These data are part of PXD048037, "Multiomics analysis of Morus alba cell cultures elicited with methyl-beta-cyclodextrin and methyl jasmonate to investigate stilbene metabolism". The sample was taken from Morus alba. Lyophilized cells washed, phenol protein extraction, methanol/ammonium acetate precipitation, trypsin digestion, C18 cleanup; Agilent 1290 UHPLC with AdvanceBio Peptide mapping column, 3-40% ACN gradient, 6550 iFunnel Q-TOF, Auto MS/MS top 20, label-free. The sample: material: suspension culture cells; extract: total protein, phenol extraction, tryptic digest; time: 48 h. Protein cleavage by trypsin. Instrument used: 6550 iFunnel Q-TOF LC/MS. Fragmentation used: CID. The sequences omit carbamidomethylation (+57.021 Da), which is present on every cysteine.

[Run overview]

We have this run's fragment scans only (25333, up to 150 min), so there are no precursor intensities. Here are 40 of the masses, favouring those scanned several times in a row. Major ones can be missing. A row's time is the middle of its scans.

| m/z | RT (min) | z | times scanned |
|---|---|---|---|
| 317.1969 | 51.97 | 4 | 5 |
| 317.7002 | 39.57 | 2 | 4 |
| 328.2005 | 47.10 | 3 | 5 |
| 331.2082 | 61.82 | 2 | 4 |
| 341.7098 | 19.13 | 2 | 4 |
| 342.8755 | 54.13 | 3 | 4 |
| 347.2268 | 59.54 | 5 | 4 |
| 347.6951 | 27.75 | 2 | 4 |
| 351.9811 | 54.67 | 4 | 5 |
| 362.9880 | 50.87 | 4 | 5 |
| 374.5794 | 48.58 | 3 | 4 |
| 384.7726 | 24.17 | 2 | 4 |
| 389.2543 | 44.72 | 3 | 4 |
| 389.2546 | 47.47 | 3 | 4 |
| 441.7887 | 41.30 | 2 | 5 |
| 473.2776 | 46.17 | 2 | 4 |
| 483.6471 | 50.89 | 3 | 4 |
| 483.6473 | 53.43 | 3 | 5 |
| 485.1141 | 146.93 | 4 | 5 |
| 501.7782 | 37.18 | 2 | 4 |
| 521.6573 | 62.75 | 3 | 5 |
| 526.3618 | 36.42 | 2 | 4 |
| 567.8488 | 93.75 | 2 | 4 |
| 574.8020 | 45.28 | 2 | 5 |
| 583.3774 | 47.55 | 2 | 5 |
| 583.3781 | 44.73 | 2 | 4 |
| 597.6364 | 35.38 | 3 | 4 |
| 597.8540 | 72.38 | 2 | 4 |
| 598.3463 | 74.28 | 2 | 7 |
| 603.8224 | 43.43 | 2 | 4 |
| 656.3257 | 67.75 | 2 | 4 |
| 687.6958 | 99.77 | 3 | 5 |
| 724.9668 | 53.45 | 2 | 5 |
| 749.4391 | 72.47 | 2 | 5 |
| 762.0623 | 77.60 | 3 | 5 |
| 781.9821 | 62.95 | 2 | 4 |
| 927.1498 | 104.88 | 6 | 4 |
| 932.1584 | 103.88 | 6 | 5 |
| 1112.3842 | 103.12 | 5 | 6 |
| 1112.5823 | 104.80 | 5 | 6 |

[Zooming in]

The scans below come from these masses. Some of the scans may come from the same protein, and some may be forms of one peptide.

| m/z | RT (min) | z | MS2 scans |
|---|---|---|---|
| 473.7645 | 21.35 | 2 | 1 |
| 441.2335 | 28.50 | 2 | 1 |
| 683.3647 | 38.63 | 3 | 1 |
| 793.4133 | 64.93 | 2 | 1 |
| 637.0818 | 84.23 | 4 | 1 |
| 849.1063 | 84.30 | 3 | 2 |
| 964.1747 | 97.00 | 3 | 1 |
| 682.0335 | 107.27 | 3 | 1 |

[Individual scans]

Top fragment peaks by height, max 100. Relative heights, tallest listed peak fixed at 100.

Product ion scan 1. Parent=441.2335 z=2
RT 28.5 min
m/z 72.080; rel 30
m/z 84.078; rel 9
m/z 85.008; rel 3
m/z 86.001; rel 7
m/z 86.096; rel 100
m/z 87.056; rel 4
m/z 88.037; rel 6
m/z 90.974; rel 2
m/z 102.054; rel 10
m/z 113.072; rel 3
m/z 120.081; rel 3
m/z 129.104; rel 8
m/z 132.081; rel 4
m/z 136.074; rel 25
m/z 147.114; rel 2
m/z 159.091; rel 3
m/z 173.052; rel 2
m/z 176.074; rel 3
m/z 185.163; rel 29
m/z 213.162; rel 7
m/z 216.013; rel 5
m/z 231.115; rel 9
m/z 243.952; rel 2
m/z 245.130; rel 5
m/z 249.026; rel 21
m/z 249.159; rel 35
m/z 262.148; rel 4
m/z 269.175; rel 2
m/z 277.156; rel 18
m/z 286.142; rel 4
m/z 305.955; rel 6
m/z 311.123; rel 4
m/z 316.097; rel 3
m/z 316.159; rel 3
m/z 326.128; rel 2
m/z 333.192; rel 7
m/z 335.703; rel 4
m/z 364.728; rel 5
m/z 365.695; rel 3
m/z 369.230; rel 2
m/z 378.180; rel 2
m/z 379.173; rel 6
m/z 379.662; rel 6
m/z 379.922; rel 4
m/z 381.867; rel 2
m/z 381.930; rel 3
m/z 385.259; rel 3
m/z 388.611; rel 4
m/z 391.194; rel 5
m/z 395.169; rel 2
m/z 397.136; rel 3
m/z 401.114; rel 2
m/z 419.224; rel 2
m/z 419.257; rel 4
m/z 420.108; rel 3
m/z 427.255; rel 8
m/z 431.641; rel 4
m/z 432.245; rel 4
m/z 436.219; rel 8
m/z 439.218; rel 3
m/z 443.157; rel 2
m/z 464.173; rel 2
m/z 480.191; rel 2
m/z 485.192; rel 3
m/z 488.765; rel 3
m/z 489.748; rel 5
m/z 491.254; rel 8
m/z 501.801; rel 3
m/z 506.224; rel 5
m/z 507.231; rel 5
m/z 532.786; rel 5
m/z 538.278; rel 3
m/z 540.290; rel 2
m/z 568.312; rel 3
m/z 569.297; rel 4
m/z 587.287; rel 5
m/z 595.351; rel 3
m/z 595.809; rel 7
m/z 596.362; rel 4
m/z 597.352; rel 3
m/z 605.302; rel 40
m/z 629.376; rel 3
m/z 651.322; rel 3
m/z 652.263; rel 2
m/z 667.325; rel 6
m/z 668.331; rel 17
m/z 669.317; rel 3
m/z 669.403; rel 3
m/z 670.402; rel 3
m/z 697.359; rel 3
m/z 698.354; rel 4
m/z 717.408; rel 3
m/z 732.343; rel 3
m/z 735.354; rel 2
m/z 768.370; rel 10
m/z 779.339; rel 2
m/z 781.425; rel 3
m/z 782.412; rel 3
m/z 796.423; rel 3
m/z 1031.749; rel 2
Ions assigned: 147.114 y1 | 333.192 y2 | 491.254 y4 | 605.302 y5 | 768.370 y6 | 277.156 b2 | 391.194 b3 | 735.354 b6 | 129.104 y1-H2O | 316.159 y2-NH3 | 587.287 y5-H2O | 249.159 a2 | 86.096 L/I immonium | 87.056 N immonium | 136.074 Y immonium | 159.091 W immonium
Candidate: LYNGTWK
ID confidence: high, 90%
Close rivals: n/a
Protein: Protein SEC13-like protein (L484_006848, W9R5V5, Morus notabilis)

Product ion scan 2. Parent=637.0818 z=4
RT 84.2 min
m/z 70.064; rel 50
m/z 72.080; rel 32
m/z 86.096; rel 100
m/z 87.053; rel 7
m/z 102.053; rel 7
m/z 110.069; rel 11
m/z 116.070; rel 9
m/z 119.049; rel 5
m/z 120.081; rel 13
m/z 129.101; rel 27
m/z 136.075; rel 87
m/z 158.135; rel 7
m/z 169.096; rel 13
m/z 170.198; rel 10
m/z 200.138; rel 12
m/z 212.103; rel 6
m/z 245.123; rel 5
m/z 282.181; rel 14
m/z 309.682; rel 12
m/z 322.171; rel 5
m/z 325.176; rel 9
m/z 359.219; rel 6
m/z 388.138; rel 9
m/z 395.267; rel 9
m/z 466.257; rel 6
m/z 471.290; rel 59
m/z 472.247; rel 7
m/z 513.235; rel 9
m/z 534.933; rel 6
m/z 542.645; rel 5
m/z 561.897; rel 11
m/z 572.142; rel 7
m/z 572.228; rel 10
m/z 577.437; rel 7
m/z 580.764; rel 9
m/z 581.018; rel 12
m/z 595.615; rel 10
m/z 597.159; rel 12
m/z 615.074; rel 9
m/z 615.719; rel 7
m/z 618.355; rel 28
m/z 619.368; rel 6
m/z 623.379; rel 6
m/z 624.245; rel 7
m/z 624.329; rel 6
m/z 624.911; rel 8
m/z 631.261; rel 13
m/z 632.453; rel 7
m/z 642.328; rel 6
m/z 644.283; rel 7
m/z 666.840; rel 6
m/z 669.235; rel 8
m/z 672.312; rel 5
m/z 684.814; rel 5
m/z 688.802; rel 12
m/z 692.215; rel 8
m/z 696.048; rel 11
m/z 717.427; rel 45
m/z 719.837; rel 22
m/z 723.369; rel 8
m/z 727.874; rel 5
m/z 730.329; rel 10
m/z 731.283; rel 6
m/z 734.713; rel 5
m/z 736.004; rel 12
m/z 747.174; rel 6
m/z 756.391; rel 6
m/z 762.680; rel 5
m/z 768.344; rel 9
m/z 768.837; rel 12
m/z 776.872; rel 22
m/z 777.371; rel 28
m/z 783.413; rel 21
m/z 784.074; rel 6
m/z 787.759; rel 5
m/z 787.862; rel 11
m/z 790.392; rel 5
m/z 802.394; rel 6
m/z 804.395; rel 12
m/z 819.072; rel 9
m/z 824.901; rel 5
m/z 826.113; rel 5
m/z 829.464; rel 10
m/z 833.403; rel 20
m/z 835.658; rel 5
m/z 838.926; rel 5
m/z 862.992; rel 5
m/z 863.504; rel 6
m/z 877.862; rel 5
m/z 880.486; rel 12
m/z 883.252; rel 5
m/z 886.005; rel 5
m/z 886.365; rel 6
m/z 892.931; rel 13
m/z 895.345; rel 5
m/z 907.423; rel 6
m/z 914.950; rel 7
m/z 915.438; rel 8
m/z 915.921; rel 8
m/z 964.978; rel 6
Ions assigned: 471.290 y4 | 618.355 y5 | 309.682 y5++ | 717.427 y6 | 359.219 y6++ | 880.486 y7 | 169.096 b2 | 282.181 b3 | 395.267 b4 | 624.329 b6 | 719.837 b13++ | 776.872 b14++ | 833.403 b15++ | 914.950 b16++ | 129.101 y1-H2O | 768.344 b14-NH3++ | 824.901 b15-NH3++ | 212.103 internal NP | 70.064 P immonium | 72.080 V immonium | 86.096 L/I immonium | 87.053 N immonium | 120.081 F immonium | 136.075 Y immonium | 777.371 b14++ 13C
Candidate: APLIDNPDFKDDPNLYVFPNLK
ID confidence: high, 90%
Close rivals: n/a
Protein: Calreticulin (L484_004111, W9RAX3, Morus notabilis)

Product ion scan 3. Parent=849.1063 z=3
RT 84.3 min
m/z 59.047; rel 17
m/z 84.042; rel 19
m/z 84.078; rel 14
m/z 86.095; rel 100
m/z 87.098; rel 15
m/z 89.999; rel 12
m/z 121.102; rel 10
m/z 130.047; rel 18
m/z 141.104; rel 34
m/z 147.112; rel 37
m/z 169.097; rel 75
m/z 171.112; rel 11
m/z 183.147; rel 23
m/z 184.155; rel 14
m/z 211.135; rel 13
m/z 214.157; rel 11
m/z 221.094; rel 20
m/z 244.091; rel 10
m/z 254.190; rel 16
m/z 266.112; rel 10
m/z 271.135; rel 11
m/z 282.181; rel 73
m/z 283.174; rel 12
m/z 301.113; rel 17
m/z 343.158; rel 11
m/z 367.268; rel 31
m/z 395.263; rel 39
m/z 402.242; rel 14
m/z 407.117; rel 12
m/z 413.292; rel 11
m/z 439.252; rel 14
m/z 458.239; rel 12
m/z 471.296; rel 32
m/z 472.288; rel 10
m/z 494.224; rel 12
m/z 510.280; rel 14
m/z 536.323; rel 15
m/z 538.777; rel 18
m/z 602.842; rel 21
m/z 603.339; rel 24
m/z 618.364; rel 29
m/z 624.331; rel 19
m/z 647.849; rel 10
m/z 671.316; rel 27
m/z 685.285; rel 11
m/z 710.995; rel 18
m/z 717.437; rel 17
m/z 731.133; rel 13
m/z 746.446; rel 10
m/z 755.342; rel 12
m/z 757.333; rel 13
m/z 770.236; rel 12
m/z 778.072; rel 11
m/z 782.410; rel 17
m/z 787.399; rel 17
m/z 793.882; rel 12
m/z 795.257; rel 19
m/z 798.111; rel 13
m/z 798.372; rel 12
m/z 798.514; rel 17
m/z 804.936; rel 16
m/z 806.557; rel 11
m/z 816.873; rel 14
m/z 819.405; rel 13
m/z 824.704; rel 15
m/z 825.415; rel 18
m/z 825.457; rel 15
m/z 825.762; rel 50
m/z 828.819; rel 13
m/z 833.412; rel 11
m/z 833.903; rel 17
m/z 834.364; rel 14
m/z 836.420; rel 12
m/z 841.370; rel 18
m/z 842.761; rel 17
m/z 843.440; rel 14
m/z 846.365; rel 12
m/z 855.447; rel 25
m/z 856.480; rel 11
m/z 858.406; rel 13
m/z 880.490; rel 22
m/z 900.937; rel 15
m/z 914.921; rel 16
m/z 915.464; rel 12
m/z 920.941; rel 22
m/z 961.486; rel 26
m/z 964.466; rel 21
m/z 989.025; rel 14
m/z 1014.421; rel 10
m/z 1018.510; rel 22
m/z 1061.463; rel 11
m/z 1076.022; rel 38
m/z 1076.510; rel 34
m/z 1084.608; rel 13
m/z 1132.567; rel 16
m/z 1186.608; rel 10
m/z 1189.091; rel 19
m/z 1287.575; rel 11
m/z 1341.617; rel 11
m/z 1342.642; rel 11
The same neutral mass as scan 2, in a different charge state and at about the same time. The peaks in common include scan 2's b3, b4, b6, b15++, y4, y5, y6 and y7.
Ions assigned: 147.112 y1 | 471.296 y4 | 618.364 y5 | 717.437 y6 | 880.490 y7 | 602.842 y10++ | 855.447 y14++ | 961.486 y16++ | 1018.510 y17++ | 1076.022 y18++ | 1132.567 y19++ | 1189.091 y20++ | 169.097 b2 | 282.181 b3 | 395.263 b4 | 624.331 b6 | 836.420 b8 | 1341.617 b12 | 671.316 b12++ | 833.412 b15++ | 964.466 b17++ | 141.104 a2 | 254.190 a3 | 367.268 a4 | 843.440 prec-NH3+++ | 343.158 internal IDN | 439.252 internal PLID | 458.239 internal VFPN | 86.095 L/I immonium | 87.098 L/I immonium 13C | 603.339 y10++ 13C
Candidate: APLIDNPDFKDDPNLYVFPNLK
ID confidence: very high, 99%
Close rivals: n/a
Protein: Calreticulin (L484_004111, W9RAX3, Morus notabilis)

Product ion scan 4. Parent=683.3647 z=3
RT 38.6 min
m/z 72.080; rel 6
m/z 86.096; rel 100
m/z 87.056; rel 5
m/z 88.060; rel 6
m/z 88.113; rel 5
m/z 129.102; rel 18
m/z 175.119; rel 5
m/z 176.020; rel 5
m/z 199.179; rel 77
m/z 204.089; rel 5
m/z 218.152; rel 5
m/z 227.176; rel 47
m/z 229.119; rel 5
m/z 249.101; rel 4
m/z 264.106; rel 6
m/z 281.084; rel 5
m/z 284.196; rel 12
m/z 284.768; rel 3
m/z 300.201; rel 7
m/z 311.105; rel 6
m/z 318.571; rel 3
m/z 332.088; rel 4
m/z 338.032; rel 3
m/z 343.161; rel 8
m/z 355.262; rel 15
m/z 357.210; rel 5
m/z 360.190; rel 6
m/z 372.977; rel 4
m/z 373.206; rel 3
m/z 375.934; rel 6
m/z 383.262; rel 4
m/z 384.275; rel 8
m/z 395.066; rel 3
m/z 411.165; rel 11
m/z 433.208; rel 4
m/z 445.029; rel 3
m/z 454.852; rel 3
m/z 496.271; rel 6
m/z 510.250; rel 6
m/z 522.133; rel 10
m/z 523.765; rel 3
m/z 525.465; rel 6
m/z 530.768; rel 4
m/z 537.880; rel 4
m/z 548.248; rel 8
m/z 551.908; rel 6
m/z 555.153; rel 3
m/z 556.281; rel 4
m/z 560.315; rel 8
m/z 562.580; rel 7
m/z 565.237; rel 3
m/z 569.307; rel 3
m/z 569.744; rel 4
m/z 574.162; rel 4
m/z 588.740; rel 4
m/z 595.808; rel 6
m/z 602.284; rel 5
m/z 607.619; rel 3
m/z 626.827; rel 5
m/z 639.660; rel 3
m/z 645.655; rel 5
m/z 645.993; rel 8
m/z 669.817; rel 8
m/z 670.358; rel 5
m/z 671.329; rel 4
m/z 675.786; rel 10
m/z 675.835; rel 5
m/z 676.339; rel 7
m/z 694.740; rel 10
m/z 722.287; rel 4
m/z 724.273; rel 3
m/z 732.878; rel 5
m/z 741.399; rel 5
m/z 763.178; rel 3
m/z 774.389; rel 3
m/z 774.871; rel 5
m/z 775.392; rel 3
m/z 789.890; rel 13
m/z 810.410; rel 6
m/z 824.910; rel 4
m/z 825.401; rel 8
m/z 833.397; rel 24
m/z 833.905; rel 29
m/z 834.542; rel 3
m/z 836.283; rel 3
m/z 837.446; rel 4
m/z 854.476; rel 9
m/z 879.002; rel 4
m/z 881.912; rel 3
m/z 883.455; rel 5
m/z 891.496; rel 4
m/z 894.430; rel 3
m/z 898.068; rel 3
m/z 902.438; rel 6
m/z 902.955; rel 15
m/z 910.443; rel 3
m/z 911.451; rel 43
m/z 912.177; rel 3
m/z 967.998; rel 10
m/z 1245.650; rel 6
Ions assigned: 175.119 y1 | 569.307 y5 | 670.358 y6 | 741.399 y7 | 854.476 y8 | 496.271 y9++ | 560.315 y10++ | 675.835 y13++ | 732.878 y14++ | 789.890 y15++ | 833.397 y16++ | 911.451 y18++ | 967.998 y19++ | 227.176 b2 | 284.196 b3 | 383.262 b4 | 837.446 y8-NH3 | 1245.650 y12-H2O | 902.438 y18-H2O++ | 902.955 y18-NH3++ | 825.401 b9-NH3 | 199.179 a2 | 357.210 internal IGVS | 373.206 internal ATLS | 72.080 V immonium | 86.096 L/I immonium | 87.056 N immonium | 676.339 y13++ 13C | 833.905 y16++ 13C
Candidate: IIGVSNNSGSQHLATLSGHR
ID confidence: very high, 99%
Close rivals: n/a
Protein: Protein SEC13-like protein (L484_006848, W9R5V5, Morus notabilis)

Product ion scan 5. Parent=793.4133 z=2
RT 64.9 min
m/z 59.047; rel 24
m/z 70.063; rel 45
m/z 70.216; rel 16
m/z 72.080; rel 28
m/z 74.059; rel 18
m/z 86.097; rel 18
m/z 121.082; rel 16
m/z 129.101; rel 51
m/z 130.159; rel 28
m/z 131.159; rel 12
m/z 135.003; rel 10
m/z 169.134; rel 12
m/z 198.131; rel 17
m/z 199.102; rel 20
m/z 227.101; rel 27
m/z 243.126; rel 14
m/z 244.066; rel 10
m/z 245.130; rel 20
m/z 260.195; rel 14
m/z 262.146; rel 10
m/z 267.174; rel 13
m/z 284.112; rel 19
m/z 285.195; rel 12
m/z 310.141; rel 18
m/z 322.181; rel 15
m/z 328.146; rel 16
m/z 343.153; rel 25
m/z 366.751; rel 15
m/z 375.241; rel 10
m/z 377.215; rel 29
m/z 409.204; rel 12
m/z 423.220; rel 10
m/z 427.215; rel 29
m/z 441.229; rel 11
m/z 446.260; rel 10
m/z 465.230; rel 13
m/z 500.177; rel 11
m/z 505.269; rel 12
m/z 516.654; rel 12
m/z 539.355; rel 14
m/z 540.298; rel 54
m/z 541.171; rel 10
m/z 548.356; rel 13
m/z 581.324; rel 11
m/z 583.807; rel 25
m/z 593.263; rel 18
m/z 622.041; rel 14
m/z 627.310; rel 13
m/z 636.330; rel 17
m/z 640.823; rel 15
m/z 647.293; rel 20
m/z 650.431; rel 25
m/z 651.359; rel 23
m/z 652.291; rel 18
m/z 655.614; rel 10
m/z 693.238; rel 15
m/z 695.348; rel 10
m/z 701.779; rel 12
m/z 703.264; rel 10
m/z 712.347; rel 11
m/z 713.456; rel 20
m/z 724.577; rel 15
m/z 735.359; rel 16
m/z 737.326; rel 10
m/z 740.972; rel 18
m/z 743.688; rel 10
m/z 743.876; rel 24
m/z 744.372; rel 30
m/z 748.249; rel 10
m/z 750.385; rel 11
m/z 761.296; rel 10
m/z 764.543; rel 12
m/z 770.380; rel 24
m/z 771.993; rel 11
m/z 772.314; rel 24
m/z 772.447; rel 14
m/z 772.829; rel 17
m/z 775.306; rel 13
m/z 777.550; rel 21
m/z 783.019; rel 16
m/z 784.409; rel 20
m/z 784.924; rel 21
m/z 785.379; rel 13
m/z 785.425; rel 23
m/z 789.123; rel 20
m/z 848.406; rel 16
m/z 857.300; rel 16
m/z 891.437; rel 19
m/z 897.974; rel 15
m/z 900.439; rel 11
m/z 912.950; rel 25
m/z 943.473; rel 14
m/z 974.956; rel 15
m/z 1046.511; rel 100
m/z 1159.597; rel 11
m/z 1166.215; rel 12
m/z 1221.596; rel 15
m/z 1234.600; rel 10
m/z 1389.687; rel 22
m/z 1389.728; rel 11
Ions assigned: 848.406 y7 | 1046.511 y9 | 1159.597 y10 | 1389.687 y12 | 695.348 y12++ | 743.876 y13++ | 427.215 b4 | 540.298 b5 | 129.101 y1-H2O | 735.359 y13-NH3++ | 409.204 b4-H2O | 169.134 a2 | 784.409 prec-H2O++ | 310.141 internal PET-H2O | 328.146 internal PET | 441.229 internal PETL | 70.063 P immonium | 72.080 V immonium | 74.059 T immonium | 86.097 L/I immonium | 744.372 y13++ 13C
Candidate: VPETLPTEALEQMK
ID confidence: high, 90%
Close rivals: n/a
Protein: NAD(P)H dehydrogenase (quinone) (L484_009041, W9RZW9, Morus notabilis)

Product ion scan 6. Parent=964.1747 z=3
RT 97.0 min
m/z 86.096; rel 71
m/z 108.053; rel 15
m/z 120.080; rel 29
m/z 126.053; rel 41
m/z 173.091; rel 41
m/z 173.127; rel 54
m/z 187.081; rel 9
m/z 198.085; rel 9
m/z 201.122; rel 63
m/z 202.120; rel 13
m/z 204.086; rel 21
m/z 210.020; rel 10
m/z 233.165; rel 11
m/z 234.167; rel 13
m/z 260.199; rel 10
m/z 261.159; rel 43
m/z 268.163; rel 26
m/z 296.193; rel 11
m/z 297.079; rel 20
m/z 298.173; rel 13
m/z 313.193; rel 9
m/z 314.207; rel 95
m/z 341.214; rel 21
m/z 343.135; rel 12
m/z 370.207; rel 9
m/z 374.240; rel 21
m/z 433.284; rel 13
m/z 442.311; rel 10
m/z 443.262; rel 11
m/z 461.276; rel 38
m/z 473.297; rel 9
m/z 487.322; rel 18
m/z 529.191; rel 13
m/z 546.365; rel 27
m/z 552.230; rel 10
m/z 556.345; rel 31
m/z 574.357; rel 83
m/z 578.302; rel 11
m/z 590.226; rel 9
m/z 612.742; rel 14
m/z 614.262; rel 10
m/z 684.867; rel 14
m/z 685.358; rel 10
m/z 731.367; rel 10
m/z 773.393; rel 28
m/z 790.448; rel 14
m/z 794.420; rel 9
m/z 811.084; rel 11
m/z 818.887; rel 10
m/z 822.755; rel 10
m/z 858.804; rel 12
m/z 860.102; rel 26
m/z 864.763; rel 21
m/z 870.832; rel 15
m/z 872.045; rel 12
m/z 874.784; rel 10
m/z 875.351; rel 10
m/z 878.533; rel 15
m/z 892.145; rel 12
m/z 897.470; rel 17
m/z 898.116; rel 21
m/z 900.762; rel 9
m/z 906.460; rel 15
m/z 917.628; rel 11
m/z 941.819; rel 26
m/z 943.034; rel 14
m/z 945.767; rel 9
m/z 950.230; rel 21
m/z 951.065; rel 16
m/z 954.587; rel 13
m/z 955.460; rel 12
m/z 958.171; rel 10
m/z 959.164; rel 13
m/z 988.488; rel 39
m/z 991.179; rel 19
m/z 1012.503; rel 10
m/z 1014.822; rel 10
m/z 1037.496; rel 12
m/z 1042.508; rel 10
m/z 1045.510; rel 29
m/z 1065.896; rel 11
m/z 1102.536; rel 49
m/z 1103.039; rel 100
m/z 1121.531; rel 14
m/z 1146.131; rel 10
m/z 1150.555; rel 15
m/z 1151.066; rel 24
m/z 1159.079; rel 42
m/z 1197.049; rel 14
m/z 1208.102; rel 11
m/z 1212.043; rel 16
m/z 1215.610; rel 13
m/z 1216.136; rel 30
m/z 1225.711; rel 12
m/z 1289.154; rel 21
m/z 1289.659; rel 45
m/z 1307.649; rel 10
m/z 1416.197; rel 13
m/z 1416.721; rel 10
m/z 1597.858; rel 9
Ions assigned: 260.199 y2 | 790.448 y7 | 578.302 y10++ | 685.358 y12++ | 988.488 y18++ | 1045.510 y19++ | 1102.536 y20++ | 1159.079 y21++ | 1215.610 y22++ | 1289.154 y23++ | 897.470 y24+++ | 201.122 b2 | 314.207 b3 | 461.276 b4 | 574.357 b5 | 1150.555 y21-NH3++ | 296.193 b3-H2O | 443.262 b4-H2O | 556.345 b5-H2O | 1042.508 b19-NH3++ | 1307.649 b24-NH3++ | 173.127 a2 | 433.284 a4 | 546.365 a5 | 958.171 prec-H2O+++ | 343.135 internal NNGG | 86.096 L/I immonium | 120.080 F immonium | 1103.039 y20++ 13C | 1151.066 y21-NH3++ 13C | 1289.659 y23++ 13C
Candidate: SIIFLINNGGYSIEAE[+14.0157]IHDGPYNVIK
ID confidence: very low, 20%
Close rivals: SIIFLINNGGYSIEAEIHD[+14.0157]GPYNVIK [very low, 15%]
Protein: pyruvate decarboxylase (L484_006154, W9S7M4, Morus notabilis), if the peptide is right

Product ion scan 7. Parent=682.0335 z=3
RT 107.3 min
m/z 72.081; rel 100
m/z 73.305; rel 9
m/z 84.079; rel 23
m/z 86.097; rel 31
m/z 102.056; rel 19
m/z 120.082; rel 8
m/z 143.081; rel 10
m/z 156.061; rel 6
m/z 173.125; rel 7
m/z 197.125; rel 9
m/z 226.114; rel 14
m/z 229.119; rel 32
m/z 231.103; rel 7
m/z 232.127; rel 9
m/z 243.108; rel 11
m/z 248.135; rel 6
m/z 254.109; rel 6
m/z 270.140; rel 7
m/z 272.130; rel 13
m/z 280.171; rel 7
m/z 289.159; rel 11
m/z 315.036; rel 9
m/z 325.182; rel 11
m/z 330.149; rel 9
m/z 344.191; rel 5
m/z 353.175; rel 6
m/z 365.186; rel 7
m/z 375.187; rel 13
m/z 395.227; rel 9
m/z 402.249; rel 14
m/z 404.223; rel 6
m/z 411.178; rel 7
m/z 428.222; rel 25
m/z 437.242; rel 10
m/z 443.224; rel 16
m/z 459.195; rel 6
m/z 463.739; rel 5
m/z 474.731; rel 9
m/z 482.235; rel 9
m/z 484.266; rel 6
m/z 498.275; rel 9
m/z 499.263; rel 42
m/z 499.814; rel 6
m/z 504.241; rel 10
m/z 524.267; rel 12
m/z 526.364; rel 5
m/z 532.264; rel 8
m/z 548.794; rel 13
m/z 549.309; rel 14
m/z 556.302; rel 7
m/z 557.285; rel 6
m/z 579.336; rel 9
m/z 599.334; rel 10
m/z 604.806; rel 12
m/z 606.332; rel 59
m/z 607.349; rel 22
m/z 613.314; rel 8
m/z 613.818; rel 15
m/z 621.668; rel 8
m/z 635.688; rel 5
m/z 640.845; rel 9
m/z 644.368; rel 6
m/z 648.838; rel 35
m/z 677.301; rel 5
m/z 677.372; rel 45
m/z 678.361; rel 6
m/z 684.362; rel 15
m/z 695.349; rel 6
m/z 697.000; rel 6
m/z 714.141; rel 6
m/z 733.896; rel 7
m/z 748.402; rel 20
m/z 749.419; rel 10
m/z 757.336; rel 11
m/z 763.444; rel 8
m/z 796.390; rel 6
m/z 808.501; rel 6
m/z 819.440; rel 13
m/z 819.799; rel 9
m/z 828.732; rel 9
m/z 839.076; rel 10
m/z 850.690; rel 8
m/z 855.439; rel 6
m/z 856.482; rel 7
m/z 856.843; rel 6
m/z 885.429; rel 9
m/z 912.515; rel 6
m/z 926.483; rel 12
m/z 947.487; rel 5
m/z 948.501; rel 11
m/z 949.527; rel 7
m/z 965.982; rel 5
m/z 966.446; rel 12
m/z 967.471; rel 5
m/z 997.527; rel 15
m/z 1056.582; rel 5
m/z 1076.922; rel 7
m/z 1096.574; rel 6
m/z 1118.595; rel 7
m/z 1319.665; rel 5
Ions assigned: 289.159 y2 | 402.249 y3 | 549.309 y4 | 606.332 y5 | 677.372 y6 | 748.402 y7 | 819.440 y8 | 948.501 y9 | 1118.595 y11 | 965.982 y19++ | 443.224 b4 | 556.302 b5 | 613.314 b6 | 855.439 b8 | 926.483 b9 | 997.527 b10 | 1096.574 b11 | 272.130 y2-NH3 | 173.125 a2 | 72.081 V immonium | 86.097 L/I immonium | 102.056 E immonium | 120.082 F immonium
Candidate: ISNQLGLEAAVEAAAGFLNR
ID confidence: very high, 99%
Close rivals: n/a
Protein: pyruvate decarboxylase (L484_006154, W9S7M4, Morus notabilis)

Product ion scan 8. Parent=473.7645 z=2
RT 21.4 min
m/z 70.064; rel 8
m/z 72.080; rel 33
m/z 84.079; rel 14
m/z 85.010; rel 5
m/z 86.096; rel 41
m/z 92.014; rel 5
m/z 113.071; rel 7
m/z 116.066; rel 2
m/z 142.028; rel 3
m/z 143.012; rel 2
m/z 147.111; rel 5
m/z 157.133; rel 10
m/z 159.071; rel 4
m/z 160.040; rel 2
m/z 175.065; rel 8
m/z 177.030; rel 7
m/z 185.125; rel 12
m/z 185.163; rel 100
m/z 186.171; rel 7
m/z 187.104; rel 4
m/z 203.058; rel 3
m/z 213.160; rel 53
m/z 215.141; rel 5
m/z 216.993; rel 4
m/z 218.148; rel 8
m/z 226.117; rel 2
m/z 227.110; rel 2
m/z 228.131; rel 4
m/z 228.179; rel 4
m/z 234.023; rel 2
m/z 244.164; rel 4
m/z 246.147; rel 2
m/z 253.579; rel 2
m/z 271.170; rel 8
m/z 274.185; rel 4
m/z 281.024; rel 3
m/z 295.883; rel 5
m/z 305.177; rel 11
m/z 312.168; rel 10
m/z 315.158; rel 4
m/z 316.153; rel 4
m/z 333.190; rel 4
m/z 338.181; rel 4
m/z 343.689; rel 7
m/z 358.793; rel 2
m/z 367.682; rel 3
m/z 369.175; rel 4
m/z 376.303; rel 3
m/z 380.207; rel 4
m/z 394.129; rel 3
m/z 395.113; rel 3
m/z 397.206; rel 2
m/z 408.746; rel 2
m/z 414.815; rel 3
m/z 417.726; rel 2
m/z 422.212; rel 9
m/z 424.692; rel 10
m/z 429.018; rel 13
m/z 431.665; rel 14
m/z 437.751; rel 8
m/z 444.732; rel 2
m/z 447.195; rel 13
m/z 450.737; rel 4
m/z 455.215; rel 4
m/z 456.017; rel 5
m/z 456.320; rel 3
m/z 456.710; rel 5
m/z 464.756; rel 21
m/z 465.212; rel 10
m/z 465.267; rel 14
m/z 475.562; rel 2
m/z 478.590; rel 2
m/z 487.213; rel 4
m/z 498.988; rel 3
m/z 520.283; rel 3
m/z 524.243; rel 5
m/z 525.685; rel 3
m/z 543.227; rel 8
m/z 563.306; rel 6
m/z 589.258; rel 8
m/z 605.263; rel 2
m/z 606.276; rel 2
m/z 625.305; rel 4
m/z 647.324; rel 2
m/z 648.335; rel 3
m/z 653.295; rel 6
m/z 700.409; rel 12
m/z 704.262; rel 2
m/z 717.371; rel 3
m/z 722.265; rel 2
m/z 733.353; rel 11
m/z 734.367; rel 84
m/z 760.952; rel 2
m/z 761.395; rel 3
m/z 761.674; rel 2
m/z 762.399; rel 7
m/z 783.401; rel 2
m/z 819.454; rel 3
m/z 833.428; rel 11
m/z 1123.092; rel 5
Ions assigned: 147.111 y1 | 218.148 y2 | 305.177 y3 | 647.324 y6 | 734.367 y7 | 367.682 y7++ | 833.428 y8 | 213.160 b2 | 315.158 y6-H2O++ | 397.206 b4-H2O | 625.305 b6-NH3 | 185.163 a2 | 464.756 prec-H2O++ | 187.104 internal VS | 228.131 internal LN | 72.080 V immonium | 84.079 K-NH3 immonium | 86.096 L/I immonium
Candidate: LVSDLNSAK
ID confidence: high, 95%
Close rivals: n/a
Protein: Triosephosphate isomerase (L484_024951, W9R6S4, Morus notabilis)

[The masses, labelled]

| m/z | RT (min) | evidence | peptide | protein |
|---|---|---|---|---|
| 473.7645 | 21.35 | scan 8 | LVSDLNSAK | Triosephosphate isomerase (W9R6S4) |
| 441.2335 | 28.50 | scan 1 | LYNGTWK | Protein SEC13-like protein (W9R5V5) |
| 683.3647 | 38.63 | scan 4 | IIGVSNNSGSQHLATLSGHR | Protein SEC13-like protein (W9R5V5) |
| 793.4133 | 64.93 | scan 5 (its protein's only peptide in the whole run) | VPETLPTEALEQMK | NAD(P)H dehydrogenase (quinone) (W9RZW9) (rests on one peptide) |
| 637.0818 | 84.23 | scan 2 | APLIDNPDFKDDPNLYVFPNLK | Calreticulin (W9RAX3) |
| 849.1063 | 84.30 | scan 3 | APLIDNPDFKDDPNLYVFPNLK | Calreticulin (W9RAX3) |
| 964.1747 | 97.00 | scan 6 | SIIFLINNGGYSIEAE[+14.0157]IHDGPYNVIK (only a guess) | pyruvate decarboxylase (W9S7M4), if the peptide is right |
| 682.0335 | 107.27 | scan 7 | ISNQLGLEAAVEAAAGFLNR | pyruvate decarboxylase (W9S7M4) |

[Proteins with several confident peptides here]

- Scans 1 and 4: 2 peptides of Protein SEC13-like protein (L484_006848, W9R5V5, Morus notabilis). These scans cover residues 37-56 and 193-199 of its 302 residues.